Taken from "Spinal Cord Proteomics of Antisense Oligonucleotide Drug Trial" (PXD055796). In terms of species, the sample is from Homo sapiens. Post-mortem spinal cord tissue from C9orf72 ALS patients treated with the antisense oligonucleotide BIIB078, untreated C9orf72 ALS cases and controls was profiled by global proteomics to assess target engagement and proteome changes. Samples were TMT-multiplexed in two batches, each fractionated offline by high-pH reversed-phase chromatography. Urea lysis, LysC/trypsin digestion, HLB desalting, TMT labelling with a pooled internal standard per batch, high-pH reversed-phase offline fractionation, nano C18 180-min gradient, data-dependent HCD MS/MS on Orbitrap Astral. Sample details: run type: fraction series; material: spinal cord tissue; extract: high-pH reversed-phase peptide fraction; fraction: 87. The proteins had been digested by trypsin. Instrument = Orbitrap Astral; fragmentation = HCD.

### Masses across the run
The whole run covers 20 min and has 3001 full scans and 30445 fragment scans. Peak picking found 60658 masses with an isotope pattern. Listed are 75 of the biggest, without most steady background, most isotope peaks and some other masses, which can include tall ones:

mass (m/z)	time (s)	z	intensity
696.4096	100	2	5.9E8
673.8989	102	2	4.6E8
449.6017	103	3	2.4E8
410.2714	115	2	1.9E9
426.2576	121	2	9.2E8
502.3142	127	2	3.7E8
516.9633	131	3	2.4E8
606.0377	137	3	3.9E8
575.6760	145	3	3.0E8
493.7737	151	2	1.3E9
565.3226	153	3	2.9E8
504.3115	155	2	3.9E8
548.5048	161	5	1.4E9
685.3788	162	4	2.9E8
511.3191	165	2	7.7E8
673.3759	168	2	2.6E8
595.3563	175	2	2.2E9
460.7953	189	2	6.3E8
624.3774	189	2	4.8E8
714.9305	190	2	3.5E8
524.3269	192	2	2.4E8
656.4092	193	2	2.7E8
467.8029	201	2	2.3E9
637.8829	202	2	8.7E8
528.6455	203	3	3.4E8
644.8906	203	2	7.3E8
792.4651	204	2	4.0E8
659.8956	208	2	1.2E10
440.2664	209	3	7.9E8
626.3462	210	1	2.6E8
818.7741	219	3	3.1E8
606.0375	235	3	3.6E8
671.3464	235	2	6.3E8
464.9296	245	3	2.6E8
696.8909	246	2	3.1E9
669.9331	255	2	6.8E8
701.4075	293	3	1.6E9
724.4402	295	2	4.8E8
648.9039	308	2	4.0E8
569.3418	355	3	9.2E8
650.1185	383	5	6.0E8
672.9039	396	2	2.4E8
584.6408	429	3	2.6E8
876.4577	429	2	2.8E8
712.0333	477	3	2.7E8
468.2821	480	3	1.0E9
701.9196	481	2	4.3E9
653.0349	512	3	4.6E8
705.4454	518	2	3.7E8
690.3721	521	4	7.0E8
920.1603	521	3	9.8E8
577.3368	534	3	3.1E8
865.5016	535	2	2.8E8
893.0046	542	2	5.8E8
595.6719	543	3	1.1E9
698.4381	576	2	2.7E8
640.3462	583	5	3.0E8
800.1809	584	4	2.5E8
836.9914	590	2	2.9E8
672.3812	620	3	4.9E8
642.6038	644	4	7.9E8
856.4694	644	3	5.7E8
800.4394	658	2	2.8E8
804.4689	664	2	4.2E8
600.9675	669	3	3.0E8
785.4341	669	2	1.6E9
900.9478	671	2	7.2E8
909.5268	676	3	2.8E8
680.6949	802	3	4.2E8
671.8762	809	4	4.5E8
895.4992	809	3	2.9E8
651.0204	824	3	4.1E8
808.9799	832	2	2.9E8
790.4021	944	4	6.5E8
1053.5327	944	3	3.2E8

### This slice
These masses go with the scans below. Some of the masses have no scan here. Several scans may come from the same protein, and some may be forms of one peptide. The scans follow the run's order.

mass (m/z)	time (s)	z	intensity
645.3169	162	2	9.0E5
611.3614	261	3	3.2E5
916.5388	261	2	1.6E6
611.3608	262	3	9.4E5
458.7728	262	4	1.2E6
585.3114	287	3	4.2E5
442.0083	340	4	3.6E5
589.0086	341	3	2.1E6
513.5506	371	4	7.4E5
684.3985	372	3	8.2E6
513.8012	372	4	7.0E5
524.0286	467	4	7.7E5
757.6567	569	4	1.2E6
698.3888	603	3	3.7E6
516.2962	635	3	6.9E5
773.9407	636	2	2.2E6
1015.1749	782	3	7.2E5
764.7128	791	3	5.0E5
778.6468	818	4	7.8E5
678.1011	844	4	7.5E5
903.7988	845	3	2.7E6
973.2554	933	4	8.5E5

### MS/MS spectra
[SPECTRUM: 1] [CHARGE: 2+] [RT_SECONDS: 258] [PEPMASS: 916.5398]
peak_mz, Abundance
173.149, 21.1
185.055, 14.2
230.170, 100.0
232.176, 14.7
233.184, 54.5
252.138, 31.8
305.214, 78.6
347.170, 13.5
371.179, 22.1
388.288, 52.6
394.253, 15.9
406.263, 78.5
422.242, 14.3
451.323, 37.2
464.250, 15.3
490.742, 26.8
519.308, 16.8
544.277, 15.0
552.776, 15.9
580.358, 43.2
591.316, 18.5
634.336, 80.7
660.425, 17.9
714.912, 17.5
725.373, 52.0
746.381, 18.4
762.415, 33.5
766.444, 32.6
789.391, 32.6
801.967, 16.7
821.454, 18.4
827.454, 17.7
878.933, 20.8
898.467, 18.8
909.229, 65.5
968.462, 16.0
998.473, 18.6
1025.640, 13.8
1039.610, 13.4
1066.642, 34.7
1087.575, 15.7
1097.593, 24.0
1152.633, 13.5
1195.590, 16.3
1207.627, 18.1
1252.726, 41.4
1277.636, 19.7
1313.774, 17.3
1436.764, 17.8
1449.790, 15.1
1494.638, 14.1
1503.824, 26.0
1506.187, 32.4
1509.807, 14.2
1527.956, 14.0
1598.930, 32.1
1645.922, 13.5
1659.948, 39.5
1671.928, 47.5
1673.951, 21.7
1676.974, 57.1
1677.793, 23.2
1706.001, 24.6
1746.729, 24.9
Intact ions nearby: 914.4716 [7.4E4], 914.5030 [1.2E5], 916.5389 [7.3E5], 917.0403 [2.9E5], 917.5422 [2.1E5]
Possible peptides:
- [TMTpro]-VDDK[TMTpro]WEK[TMTpro] | secure, 99%
Fragment assignments: y1+ +K[TMTpro] at 451.323, y2+ +E at 580.358, y3+ +W at 766.444, y5+ +DK[TMTpro] at 1313.774, y6++ +D at 714.912, b2+ +[TMTpro]-VD at 519.308, b3+ +D at 634.336, b4+ +K[TMTpro] at 1066.642, b5+ +W at 1252.726, whole tag at 305.214

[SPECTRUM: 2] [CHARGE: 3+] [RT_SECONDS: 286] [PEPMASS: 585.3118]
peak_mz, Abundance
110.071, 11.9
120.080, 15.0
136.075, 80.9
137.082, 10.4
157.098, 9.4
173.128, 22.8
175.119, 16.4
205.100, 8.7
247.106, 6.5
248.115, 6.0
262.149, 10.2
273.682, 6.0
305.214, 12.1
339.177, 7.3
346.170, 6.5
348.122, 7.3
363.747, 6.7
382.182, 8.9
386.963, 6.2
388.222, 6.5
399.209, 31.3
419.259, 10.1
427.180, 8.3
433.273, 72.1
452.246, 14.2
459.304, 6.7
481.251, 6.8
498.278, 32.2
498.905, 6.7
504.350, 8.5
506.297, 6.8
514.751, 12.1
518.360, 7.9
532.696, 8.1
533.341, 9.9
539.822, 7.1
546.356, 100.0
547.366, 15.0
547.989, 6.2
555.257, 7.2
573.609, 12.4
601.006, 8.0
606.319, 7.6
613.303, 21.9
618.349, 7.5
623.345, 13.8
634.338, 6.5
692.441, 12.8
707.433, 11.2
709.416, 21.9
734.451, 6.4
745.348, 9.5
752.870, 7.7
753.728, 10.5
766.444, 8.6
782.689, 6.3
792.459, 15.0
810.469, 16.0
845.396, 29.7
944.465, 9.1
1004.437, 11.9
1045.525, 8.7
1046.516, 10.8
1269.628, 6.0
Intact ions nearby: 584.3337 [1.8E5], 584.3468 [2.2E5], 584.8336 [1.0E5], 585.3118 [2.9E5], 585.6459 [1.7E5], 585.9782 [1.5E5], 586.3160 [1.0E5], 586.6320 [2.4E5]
Possible peptides:
- [TMTpro]-QLYTVTMDVHSR | secure, 99%
Fragment assignments: y1+ +R at 175.119, y2+ +S at 262.149, y3+ +H at 399.209, y4+ +V at 498.278, y5+ +D at 613.303, y7+ +TM at 845.396, y8+ +V at 944.465, b1+ +[TMTpro]-Q at 433.273, b2+ +L at 546.356, b3+ +Y at 709.416, b4+ +T at 810.469, y3-NH3+ at 382.182, y4-NH3+ at 481.251, y9-NH3++ at 514.751, b4-H2O+ at 792.459, a2+ at 518.360, TMD internal at 348.122, imm. H at 110.071, imm. Y at 136.075, whole tag at 305.214

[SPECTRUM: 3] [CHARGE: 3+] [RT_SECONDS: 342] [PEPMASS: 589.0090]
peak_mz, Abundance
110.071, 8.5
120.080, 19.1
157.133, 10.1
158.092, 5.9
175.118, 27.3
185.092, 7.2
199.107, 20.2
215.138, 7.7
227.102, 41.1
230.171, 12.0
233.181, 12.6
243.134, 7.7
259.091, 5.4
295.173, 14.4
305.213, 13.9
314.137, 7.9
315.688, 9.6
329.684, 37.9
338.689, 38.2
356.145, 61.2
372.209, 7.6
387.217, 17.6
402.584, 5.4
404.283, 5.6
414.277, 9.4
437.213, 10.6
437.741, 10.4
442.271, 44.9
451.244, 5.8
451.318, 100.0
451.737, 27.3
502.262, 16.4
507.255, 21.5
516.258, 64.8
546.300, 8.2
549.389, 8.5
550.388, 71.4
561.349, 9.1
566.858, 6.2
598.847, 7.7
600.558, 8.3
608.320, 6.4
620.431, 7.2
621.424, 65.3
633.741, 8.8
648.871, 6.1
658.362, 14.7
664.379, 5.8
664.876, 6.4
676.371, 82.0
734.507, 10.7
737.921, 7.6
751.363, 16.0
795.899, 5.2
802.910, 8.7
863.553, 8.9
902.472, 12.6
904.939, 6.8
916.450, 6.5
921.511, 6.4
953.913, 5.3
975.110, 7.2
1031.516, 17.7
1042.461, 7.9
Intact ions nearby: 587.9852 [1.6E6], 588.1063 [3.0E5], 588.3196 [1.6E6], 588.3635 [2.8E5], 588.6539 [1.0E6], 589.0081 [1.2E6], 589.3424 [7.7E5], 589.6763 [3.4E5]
Possible peptides:
- [TMTpro]-HFSPEEIAVK[TMTpro] | secure, 99%
Fragment assignments: y1+ +K[TMTpro] at 451.318, y2+ +V at 550.388, y3+ +A at 621.424, y4+ +I at 734.507, y5+ +E at 863.553, b1+ +[TMTpro]-H at 442.271, b2++ +F at 295.173, b3+ +S at 676.371, b3++ at 338.689, b4++ +P at 387.217, b5+ +E at 902.472, b5++ at 451.737, b6+ +E at 1031.516, b6++ at 516.258, b8++ +IA at 608.320, b3-H2O+ at 658.362, b3-H2O++ at 329.684, b6-H2O++ at 507.255, a1+ at 414.277, a2+ at 561.349, SP internal at 185.092, PE-CO internal at 199.107, EI-CO internal at 215.138, PE internal at 227.102, EI internal at 243.134, EE internal at 259.091, PEE internal at 356.145, imm. H at 110.071, imm. F at 120.080, whole tag at 305.213

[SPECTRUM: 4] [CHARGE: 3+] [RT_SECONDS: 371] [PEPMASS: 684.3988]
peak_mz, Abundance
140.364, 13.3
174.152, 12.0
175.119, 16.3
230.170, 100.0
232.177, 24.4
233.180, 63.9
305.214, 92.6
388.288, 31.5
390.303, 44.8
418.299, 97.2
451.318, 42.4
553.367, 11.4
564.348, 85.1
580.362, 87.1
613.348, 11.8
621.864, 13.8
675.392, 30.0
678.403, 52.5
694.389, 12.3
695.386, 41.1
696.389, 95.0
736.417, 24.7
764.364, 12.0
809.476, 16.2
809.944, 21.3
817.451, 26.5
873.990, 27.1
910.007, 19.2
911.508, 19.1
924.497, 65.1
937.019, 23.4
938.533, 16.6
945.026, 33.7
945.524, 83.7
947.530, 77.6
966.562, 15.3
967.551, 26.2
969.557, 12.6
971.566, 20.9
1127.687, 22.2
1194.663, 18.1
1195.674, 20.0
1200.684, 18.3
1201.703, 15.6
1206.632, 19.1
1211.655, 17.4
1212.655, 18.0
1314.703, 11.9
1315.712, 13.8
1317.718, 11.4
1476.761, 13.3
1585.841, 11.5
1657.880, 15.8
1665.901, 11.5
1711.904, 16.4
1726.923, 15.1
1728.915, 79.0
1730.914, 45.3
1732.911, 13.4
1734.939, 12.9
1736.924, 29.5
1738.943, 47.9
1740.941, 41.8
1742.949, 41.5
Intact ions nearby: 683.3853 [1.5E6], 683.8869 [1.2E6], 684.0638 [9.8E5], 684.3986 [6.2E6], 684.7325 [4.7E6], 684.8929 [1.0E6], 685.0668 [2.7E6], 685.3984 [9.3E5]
Possible peptides:
- [TMTpro]-LYDLDK[TMTpro]DEK[TMTpro] | secure, 99%
Fragment assignments: y1+ +K[TMTpro] at 451.318, y2+ +E at 580.362, y3+ +D at 695.386, y4+ +K[TMTpro] at 1127.687, y4++ at 564.348, y5++ +D at 621.864, y6++ +L at 678.403, y8++ +YD at 817.451, b1+ +[TMTpro]-L at 418.299, b3+ +YD at 696.389, b4+ +L at 809.476, b5+ +D at 924.497, b7++ +K[TMTpro]D at 736.417, y5-NH3++ at 613.348, a1+ at 390.303, a2+ at 553.367, whole tag at 305.214

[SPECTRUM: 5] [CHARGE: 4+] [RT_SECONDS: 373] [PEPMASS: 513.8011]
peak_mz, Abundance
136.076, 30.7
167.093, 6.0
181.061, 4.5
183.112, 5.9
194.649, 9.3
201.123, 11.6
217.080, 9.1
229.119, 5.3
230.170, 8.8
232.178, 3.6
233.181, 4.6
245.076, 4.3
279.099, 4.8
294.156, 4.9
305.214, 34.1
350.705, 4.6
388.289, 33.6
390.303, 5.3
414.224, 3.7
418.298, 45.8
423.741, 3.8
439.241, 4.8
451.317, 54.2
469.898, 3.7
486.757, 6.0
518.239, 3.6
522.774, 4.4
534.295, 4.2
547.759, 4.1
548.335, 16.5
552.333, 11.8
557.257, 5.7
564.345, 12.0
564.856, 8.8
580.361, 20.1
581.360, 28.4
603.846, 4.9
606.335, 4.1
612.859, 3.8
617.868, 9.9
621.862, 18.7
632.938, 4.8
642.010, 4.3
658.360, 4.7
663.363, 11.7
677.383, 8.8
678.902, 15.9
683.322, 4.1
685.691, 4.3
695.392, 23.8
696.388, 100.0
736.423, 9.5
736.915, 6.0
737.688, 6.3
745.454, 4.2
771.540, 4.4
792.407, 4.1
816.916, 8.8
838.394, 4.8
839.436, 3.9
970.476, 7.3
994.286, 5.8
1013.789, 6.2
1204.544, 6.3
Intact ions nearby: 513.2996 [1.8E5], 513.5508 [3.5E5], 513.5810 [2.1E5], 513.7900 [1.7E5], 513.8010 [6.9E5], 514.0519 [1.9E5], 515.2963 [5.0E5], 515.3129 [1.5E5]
Possible peptides:
- [TMTpro]-LYDLDK[TMTpro]DEK[TMTpro] as its M+1 isotope | secure, 99%
Fragment assignments: y1+ +K[TMTpro] at 451.317, y2+ +E at 580.361, y3+ +D at 695.392, y4++ +K[TMTpro] at 564.345, y5++ +D at 621.862, b1+ +[TMTpro]-L at 418.298, b2+ +Y at 581.360, b3+ +D at 696.388, b6++ +LDK[TMTpro] at 678.902, b7++ +D at 736.423, y3-H2O+ at 677.383, y5-H2O++ at 612.859, a1+ at 390.303, DL-CO internal at 201.123, DE-CO internal at 217.080, DL internal at 229.119, DE internal at 245.076, YD internal at 279.099, DK[TMTpro] internal at 548.335, DK[TMTpro]D internal at 663.363, DK[TMTpro]DE internal at 792.407, imm. Y at 136.076, whole tag at 305.214

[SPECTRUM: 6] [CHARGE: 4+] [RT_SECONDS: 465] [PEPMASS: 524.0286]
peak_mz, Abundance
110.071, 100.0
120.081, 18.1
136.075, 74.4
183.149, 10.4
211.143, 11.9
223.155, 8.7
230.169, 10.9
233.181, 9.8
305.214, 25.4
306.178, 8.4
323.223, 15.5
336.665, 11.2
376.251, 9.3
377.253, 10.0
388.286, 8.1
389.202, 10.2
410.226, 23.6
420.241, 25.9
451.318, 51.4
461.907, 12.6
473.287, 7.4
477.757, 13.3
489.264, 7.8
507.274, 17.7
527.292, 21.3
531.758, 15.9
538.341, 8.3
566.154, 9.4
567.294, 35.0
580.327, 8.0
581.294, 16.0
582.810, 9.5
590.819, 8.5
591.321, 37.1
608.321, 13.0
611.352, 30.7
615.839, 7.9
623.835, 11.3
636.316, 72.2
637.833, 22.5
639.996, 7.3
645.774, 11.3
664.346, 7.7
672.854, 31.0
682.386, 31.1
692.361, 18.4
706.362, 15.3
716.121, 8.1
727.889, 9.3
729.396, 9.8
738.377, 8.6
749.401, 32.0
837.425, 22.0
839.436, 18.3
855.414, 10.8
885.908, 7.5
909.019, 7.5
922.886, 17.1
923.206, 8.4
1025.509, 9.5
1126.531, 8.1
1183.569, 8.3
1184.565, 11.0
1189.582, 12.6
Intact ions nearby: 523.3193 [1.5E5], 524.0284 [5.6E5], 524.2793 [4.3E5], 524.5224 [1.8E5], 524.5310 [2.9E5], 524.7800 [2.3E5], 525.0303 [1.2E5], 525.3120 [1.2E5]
Possible peptides: unknown

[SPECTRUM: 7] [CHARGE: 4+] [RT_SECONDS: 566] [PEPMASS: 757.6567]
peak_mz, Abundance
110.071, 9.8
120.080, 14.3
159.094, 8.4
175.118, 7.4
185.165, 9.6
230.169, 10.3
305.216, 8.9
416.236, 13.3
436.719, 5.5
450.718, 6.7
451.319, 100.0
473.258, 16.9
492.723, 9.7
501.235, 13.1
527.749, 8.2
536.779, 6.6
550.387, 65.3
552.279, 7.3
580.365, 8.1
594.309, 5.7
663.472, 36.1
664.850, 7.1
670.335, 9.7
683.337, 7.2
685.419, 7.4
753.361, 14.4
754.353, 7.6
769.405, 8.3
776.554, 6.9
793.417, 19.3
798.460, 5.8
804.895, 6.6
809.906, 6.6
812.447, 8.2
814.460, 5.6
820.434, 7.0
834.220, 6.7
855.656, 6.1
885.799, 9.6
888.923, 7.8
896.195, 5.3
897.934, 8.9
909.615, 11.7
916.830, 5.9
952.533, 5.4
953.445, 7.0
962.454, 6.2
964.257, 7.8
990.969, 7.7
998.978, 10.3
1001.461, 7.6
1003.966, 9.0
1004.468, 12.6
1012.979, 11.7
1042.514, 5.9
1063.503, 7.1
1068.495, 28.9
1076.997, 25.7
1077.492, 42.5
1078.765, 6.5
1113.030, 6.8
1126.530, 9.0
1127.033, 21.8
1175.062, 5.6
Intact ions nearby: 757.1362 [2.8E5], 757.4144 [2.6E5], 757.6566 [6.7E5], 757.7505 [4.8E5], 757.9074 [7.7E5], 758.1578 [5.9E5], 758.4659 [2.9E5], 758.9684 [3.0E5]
Possible peptides:
- [TMTpro]-SC[Carbamidomethyl]SNFTAQALNHGTETEVLLVK[TMTpro] | probable, 90%
Fragment assignments: y1+ +K[TMTpro] at 451.319, y2+ +V at 550.387, y3+ +L at 663.472, y4+ +L at 776.554, b2+ +[TMTpro]-SC[Carbamidomethyl] at 552.279, b6+ at 1001.461, b17++ at 1076.997, b18++ +V at 1126.530, b14-NH3++ at 888.923, b15-NH3++ at 953.445, b16-NH3++ at 1003.966, b17-NH3++ at 1068.495, imm. H at 110.071, imm. F at 120.080, whole tag at 305.216, b16-NH3++ isotope at 1004.468, b17++ isotope at 1077.492, b18++ isotope at 1127.033

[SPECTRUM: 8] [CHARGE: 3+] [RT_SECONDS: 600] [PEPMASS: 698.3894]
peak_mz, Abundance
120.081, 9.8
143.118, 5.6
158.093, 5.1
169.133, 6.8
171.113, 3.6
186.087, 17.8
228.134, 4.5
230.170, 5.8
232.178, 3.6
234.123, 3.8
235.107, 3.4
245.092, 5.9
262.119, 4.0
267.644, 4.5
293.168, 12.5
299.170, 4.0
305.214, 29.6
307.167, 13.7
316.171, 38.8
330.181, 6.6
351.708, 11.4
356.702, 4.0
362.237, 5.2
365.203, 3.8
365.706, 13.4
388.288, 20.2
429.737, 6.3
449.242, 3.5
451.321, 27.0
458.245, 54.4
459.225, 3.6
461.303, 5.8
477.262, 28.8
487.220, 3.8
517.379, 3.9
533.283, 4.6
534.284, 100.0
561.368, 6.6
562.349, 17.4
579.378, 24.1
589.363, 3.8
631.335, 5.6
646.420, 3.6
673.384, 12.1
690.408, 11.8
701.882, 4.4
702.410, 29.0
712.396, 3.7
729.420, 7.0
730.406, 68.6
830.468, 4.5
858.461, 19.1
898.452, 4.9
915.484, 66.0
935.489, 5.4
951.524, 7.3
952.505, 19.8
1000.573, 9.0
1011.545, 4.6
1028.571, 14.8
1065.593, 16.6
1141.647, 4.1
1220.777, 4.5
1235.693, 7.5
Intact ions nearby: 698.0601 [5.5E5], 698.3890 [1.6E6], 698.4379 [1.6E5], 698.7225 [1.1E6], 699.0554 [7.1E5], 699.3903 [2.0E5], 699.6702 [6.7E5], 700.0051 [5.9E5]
Possible peptides:
- [TMTpro]-GDGPVQGIIN[Ammonia-loss]FEQK[TMTpro] | favoured, 70%
Fragment assignments: y1+ +K[TMTpro] at 451.321, y2+ +Q at 579.378, y5+ +N[Ammonia-loss]FE at 952.505, y6+ +I at 1065.593, y8+ +GI at 1235.693, b1+ +[TMTpro]-G at 362.237, b2+ +D at 477.262, b3+ +G at 534.284, b4+ +P at 631.335, b5+ +V at 730.406, b6+ +Q at 858.461, b7+ +G at 915.484, b8+ +I at 1028.571, b9+ +I at 1141.647, y2-H2O+ at 561.368, y2-NH3+ at 562.349, y3-H2O+ at 690.408, y5-NH3+ at 935.489, b5-H2O+ at 712.396, b7-NH3+ at 898.452, b8-NH3+ at 1011.545, a5+ at 702.410, a6+ at 830.468, a8+ at 1000.573, GI-CO internal at 143.118, QG-CO internal at 158.093, GI internal at 171.113, QG internal at 186.087, VQ internal at 228.134, N[Ammonia-loss]F internal at 245.092, QGI internal at 299.170, IN[Ammonia-loss]FE internal at 487.220, imm. F at 120.081, whole tag at 305.214

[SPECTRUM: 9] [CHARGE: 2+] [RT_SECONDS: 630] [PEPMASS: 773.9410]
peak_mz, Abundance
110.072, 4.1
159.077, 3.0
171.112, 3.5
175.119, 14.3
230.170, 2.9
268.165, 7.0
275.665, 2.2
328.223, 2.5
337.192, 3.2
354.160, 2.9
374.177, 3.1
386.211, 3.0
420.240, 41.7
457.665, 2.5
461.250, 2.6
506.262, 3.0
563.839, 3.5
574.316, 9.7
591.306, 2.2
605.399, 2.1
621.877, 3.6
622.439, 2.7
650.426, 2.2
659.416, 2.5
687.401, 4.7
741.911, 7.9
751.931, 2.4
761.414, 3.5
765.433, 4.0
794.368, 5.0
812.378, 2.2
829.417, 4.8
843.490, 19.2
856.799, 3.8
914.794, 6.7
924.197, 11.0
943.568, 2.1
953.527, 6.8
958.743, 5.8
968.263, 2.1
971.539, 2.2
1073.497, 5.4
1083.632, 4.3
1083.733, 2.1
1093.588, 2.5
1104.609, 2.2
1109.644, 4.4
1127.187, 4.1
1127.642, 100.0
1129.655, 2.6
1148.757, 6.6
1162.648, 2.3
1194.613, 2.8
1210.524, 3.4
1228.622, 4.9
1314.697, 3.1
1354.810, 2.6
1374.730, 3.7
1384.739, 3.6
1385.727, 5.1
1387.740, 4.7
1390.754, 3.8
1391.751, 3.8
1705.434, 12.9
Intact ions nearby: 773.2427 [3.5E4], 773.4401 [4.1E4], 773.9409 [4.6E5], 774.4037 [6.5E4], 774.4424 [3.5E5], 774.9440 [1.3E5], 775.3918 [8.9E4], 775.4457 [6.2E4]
Possible peptides:
- [TMTpro]-DPGIVGLLTSDR | secure, 99%
Fragment assignments: y1+ +R at 175.119, y5+ at 591.306, y7+ +GL at 761.414, y11+ at 1127.642, b1+ +[TMTpro]-D at 420.240, b3+ +PG at 574.316, b4+ +I at 687.401, b6+ +VG at 843.490, p-NH3++ at 765.433, GI internal at 171.112, PGI internal at 268.165, LLT internal at 328.223

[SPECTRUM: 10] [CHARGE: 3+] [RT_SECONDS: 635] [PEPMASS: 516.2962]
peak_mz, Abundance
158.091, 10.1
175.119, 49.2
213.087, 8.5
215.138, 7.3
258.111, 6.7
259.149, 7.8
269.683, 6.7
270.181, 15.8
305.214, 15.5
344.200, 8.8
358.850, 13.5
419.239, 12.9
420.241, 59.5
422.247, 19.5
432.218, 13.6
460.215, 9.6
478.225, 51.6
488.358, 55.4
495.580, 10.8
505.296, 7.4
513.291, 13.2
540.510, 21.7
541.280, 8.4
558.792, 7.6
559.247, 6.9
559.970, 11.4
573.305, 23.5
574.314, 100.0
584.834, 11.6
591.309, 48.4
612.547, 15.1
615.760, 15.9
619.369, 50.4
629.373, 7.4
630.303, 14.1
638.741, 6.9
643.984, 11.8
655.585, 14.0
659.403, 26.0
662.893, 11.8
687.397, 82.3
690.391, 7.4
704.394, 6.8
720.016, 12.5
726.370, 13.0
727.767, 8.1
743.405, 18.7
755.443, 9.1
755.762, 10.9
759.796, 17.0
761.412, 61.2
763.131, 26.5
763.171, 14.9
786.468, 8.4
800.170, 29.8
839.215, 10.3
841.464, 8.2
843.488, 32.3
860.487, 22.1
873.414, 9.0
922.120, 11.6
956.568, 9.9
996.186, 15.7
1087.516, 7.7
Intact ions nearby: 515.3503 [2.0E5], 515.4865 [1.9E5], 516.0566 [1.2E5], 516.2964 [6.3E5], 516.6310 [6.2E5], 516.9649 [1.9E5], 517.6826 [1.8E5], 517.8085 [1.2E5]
The same neutral mass as scan 9, in a different charge state and at about the same time. The peaks in common include scan 9's b1+, b3+, b4+, b6+, y1+, y5+ and y7+.
Possible peptides:
- [TMTpro]-DPGIVGLLTSDR | secure, 99%
Fragment assignments: y1+ +R at 175.119, y4+ +TSD at 478.225, y5+ +L at 591.309, y6+ +L at 704.394, y7+ +G at 761.412, y8+ +V at 860.487, y10+++ +GI at 344.200, b1+ +[TMTpro]-D at 420.241, b3+ +PG at 574.314, b4+ +I at 687.397, b5+ +V at 786.468, b6+ +G at 843.488, b7+ +L at 956.568, y1-NH3+ at 158.091, y4-H2O+ at 460.215, y7-H2O+ at 743.405, a4+ at 659.403, LT internal at 215.138, GIV internal at 270.181, whole tag at 305.214

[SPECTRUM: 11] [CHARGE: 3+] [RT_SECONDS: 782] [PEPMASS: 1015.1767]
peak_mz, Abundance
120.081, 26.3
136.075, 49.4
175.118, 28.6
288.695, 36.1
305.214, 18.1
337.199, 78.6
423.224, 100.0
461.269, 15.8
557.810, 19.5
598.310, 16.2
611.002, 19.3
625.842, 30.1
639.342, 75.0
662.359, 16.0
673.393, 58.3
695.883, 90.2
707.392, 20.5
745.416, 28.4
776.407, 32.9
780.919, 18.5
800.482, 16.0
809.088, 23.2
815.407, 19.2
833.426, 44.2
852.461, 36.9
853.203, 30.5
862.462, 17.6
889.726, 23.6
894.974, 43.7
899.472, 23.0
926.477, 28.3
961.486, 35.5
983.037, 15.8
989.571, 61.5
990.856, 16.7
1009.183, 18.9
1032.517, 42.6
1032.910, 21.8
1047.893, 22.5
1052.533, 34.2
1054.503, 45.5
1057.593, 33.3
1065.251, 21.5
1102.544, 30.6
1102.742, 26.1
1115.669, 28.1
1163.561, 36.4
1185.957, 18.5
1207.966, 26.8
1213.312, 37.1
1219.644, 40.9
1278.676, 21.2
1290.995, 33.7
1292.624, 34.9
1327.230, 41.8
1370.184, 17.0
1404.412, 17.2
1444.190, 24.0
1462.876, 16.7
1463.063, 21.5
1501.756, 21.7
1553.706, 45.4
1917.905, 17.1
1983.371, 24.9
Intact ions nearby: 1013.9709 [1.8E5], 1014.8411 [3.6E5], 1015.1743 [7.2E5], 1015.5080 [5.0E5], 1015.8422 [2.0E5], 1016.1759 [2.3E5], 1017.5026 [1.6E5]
Possible peptides:
- [TMTpro]-RPN[Deamidated]GDIVGYLVTC[Carbamidomethyl]EMAQGGGPATAFR as its M+1 isotope | probable, 90%
Fragment assignments: y1+ +R at 175.118, y6+ at 662.359, y8+ +GG at 776.407, y9+ +G at 833.426, y10+ +Q at 961.486, y11+ +A at 1032.517, y12+ +M at 1163.561, b3+ +[TMTpro]-RPN[Deamidated] at 673.393, b3++ at 337.199, b5++ +GD at 423.224, b7+ +IV at 1057.593, b8++ +G at 557.810, b9++ +Y at 639.342, b10++ +L at 695.883, b11++ +V at 745.416, y9-H2O+ at 815.407, imm. F at 120.081, imm. Y at 136.075, whole tag at 305.214

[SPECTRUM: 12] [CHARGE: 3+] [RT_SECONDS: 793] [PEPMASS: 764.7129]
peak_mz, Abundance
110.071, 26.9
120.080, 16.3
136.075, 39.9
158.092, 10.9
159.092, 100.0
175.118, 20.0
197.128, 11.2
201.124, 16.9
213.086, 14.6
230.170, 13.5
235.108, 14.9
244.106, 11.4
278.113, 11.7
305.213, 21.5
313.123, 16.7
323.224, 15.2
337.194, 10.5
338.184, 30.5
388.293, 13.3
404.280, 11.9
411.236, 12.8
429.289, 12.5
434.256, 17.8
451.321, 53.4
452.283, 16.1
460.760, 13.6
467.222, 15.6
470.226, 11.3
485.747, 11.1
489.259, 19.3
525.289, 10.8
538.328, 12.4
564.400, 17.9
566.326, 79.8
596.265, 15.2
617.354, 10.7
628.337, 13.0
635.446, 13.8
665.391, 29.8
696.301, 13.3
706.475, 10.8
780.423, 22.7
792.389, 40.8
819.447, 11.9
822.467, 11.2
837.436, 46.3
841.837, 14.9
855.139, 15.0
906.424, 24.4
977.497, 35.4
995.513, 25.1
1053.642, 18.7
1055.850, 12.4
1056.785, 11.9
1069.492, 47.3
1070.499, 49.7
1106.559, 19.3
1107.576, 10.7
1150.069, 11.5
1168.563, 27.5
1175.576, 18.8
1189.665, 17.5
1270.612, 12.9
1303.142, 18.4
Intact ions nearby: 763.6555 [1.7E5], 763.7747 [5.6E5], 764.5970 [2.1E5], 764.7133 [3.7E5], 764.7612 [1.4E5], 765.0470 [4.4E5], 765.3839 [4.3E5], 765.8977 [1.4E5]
Possible peptides:
- [TMTpro]-FNVDGWTVYNPVEEYR | secure, 99%
Fragment assignments: y1+ +R at 175.118, y2+ +Y at 338.184, y3+ +E at 467.222, y4+ +E at 596.265, y6+ +PV at 792.389, y7+ +N at 906.424, y8+ +Y at 1069.492, y9+ +V at 1168.563, b1+ +[TMTpro]-F at 452.283, b2+ +N at 566.326, b3+ +V at 665.391, b4+ +D at 780.423, b5+ +G at 837.436, y1-NH3+ at 158.092, b7-H2O+ at 1106.559, a2+ at 538.328, PV internal at 197.128, TV internal at 201.124, GW internal at 244.106, YN internal at 278.113, imm. F at 120.080, imm. Y at 136.075, imm. W at 159.092, whole tag at 305.213, y8+ isotope at 1070.499

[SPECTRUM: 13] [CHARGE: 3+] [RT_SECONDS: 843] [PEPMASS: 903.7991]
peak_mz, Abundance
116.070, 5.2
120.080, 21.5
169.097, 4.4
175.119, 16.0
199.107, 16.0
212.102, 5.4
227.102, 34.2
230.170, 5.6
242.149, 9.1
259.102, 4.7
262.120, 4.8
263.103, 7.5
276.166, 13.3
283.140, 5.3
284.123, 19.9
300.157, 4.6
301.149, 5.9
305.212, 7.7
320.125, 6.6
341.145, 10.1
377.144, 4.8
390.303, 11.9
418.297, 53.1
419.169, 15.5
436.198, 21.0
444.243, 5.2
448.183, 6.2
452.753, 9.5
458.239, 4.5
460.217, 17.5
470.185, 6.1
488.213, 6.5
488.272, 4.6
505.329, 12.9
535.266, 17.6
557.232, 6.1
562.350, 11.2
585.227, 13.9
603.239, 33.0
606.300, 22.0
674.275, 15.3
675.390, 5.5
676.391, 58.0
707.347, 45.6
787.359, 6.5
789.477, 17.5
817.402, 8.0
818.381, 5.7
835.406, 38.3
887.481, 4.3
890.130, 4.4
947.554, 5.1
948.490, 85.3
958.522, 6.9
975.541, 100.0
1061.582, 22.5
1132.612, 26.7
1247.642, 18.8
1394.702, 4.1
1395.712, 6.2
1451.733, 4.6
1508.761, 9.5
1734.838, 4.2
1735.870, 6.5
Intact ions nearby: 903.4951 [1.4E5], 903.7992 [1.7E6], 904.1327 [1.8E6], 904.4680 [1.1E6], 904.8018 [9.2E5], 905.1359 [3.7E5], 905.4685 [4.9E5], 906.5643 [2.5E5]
Possible peptides:
- [TMTpro]-ISGNLDAPEGGFDAILQTAVC[Carbamidomethyl]TR | secure, 99%
Fragment assignments: y1+ +R at 175.119, y2+ +T at 276.166, y3+ +C[Carbamidomethyl] at 436.198, y4+ +V at 535.266, y5+ +A at 606.300, y6+ +T at 707.347, y7+ +Q at 835.406, y8+ +L at 948.490, y9+ +I at 1061.582, y10+ +A at 1132.612, y11+ +D at 1247.642, y12+ +F at 1394.702, y13+ +G at 1451.733, y14+ +G at 1508.761, y16+ +PE at 1734.838, b1+ +[TMTpro]-I at 418.297, b2+ +S at 505.329, b3+ +G at 562.350, b4+ +N at 676.391, b5+ +L at 789.477, b7+ +DA at 975.541, y3-NH3+ at 419.169, y7-H2O+ at 817.402, y7-NH3+ at 818.381, b6-NH3+ at 887.481, b7-NH3+ at 958.522, a1+ at 390.303, AP internal at 169.097, PE-CO internal at 199.107, PE internal at 227.102, LQ internal at 242.149, SGN internal at 259.102, GGF internal at 262.120, FD internal at 263.103, QTA-H2O internal at 283.140, DAP internal at 284.123, LDA internal at 300.157, QTA internal at 301.149, GFD internal at 320.125, PEGG internal at 341.145, GGFD internal at 377.144, PEGGF internal at 488.213, PEGGFD internal at 603.239, imm. F at 120.080, whole tag at 305.212, y12+ isotope at 1395.712

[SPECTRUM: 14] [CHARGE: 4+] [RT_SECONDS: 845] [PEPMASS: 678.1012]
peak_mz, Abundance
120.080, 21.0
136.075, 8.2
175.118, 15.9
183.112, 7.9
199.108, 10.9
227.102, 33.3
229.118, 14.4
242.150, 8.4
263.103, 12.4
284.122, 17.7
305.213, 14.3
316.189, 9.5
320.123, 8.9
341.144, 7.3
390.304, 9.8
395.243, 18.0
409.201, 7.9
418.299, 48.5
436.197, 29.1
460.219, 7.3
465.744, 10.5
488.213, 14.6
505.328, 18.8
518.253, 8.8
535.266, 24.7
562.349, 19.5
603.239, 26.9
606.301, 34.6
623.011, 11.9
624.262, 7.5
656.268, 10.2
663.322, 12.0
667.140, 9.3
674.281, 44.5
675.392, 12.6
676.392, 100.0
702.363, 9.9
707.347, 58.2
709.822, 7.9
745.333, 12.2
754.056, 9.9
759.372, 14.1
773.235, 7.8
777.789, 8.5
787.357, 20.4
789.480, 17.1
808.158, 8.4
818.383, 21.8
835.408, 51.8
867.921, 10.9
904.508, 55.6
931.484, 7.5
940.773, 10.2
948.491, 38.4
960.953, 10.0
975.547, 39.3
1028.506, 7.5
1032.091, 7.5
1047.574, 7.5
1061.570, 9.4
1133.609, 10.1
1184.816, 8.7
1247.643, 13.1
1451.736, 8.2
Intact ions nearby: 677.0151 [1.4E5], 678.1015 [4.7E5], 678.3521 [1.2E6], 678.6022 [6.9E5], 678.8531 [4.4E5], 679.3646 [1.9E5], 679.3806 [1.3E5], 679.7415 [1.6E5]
The same neutral mass as scan 13, at another charge and at about the same time. The peaks in common include that scan's y4+, y5+, y6+, y7+, y8+, y9+, y11+ and y13+.
Possible peptides:
- [TMTpro]-ISGNLDAPEGGFDAILQTAVC[Carbamidomethyl]TR | secure, 99%
Fragment assignments: y1+ +R at 175.118, y3+ +C[Carbamidomethyl]T at 436.197, y4+ +V at 535.266, y5+ +A at 606.301, y6+ +T at 707.347, y7+ +Q at 835.408, y8+ +L at 948.491, y9+ +I at 1061.570, y11+ +DA at 1247.643, y13+ +GF at 1451.736, y16++ +PEG at 867.921, y18++ +DA at 960.953, b1+ +[TMTpro]-I at 418.299, b2+ +S at 505.328, b3+ +G at 562.349, b4+ +N at 676.392, b5+ +L at 789.480, b6+ +D at 904.508, b7+ +A at 975.547, y7-NH3+ at 818.383, y7-H2O++ at 409.201, y8-H2O++ at 465.744, a1+ at 390.304, PE-CO internal at 199.108, PE internal at 227.102, LD internal at 229.118, LQ internal at 242.150, FD internal at 263.103, DAP internal at 284.122, GFD internal at 320.123, PEGG internal at 341.144, PEGGF internal at 488.213, PEGGFD internal at 603.239, imm. F at 120.080, whole tag at 305.213

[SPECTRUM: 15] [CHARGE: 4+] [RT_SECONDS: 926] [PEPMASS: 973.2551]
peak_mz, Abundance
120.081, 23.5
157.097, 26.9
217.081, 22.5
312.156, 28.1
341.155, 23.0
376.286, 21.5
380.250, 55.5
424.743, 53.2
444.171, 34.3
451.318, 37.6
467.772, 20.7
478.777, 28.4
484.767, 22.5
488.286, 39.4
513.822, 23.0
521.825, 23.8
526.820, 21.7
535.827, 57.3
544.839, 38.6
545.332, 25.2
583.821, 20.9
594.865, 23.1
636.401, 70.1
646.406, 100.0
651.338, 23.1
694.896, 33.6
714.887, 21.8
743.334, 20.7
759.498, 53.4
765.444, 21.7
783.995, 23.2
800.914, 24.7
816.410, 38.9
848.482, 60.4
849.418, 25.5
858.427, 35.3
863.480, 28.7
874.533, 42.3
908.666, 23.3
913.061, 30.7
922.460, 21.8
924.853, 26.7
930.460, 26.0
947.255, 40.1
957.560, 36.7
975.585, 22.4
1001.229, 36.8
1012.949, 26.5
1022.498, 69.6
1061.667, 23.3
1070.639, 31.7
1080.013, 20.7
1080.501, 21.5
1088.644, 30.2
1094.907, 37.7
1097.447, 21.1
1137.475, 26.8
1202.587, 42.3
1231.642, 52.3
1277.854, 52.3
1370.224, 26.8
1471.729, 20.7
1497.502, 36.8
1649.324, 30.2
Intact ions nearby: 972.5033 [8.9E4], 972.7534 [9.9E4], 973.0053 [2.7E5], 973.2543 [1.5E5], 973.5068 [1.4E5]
Possible peptides:
- [TMTpro]-VLELDTLVDNLSIDPSSGDIWVGC[Carbamidomethyl]HPN[Deamidated]GQK[TMTpro] as its M+2 isotope | probable, 90%
Fragment assignments: y1+ +K[TMTpro] at 451.318, y3+ +GQ at 636.401, y5+ +PN[Deamidated] at 848.482, y5++ at 424.743, y8+ +GC[Carbamidomethyl]H at 1202.587, y9++ +V at 651.338, y11++ +IW at 800.914, y12++ +D at 858.427, y14++ +SG at 930.460, y16++ +PS at 1022.498, y17++ +D at 1080.013, b3+ +[TMTpro]-VLE at 646.406, b4+ +L at 759.498, b5+ +D at 874.533, b6+ +T at 975.585, b7+ +L at 1088.644, y6-NH3++ at 484.767, y12-H2O++ at 849.418, b6-H2O+ at 957.560, b7-H2O+ at 1070.639, a1+ at 376.286, PSSGD internal at 444.171

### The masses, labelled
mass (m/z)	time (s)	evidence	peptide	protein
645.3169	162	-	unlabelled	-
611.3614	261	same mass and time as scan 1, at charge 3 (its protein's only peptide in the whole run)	[TMTpro]-VDDK[TMTpro]WEK[TMTpro]	VPS35 (rests on one peptide)
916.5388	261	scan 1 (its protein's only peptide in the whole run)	[TMTpro]-VDDK[TMTpro]WEK[TMTpro]	VPS35 (rests on one peptide)
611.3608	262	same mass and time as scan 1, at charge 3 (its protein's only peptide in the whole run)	[TMTpro]-VDDK[TMTpro]WEK[TMTpro]	VPS35 (rests on one peptide)
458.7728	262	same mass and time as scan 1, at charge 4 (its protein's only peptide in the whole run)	[TMTpro]-VDDK[TMTpro]WEK[TMTpro]	VPS35 (rests on one peptide)
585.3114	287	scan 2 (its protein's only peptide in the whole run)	[TMTpro]-QLYTVTMDVHSR	NAT10 (rests on one peptide)
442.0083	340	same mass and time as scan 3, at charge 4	[TMTpro]-HFSPEEIAVK[TMTpro]	HSPB6
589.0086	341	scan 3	[TMTpro]-HFSPEEIAVK[TMTpro]	HSPB6
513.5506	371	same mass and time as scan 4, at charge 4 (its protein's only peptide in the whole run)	[TMTpro]-LYDLDK[TMTpro]DEK[TMTpro]	CHP1 (rests on one peptide)
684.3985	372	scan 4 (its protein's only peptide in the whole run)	[TMTpro]-LYDLDK[TMTpro]DEK[TMTpro]	CHP1 (rests on one peptide)
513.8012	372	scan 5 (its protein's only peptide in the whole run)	[TMTpro]-LYDLDK[TMTpro]DEK[TMTpro] as its M+1 isotope	CHP1 (rests on one peptide)
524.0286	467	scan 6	unlabelled	-
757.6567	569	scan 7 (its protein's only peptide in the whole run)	[TMTpro]-SC[Carbamidomethyl]SNFTAQALNHGTETEVLLVK[TMTpro]	TRIM2 (rests on one peptide)
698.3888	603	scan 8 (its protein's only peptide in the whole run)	[TMTpro]-GDGPVQGIIN[Ammonia-loss]FEQK[TMTpro] (uncertain)	SOD1, if the peptide is right (rests on one peptide)
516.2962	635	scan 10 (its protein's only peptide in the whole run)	[TMTpro]-DPGIVGLLTSDR	AMDHD2 (rests on one peptide)
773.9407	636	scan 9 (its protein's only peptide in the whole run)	[TMTpro]-DPGIVGLLTSDR	AMDHD2 (rests on one peptide)
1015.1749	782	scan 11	[TMTpro]-RPN[Deamidated]GDIVGYLVTC[Carbamidomethyl]EMAQGGGPATAFR as its M+1 isotope	ITGB4
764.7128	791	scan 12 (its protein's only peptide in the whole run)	[TMTpro]-FNVDGWTVYNPVEEYR	MTM1 (rests on one peptide)
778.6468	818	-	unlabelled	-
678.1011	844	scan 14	[TMTpro]-ISGNLDAPEGGFDAILQTAVC[Carbamidomethyl]TR	ITGB4
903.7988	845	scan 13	[TMTpro]-ISGNLDAPEGGFDAILQTAVC[Carbamidomethyl]TR	ITGB4
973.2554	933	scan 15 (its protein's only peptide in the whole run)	[TMTpro]-VLELDTLVDNLSIDPSSGDIWVGC[Carbamidomethyl]HPN[Deamidated]GQK[TMTpro] as its M+2 isotope	PON2 (rests on one peptide)

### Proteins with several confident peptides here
- Scans 11, 13 and 14: 2 peptides of Integrin beta-4 (ITGB4, P16144). These scans cover residues 225-247 and 1666-1691 of its 1822 residues.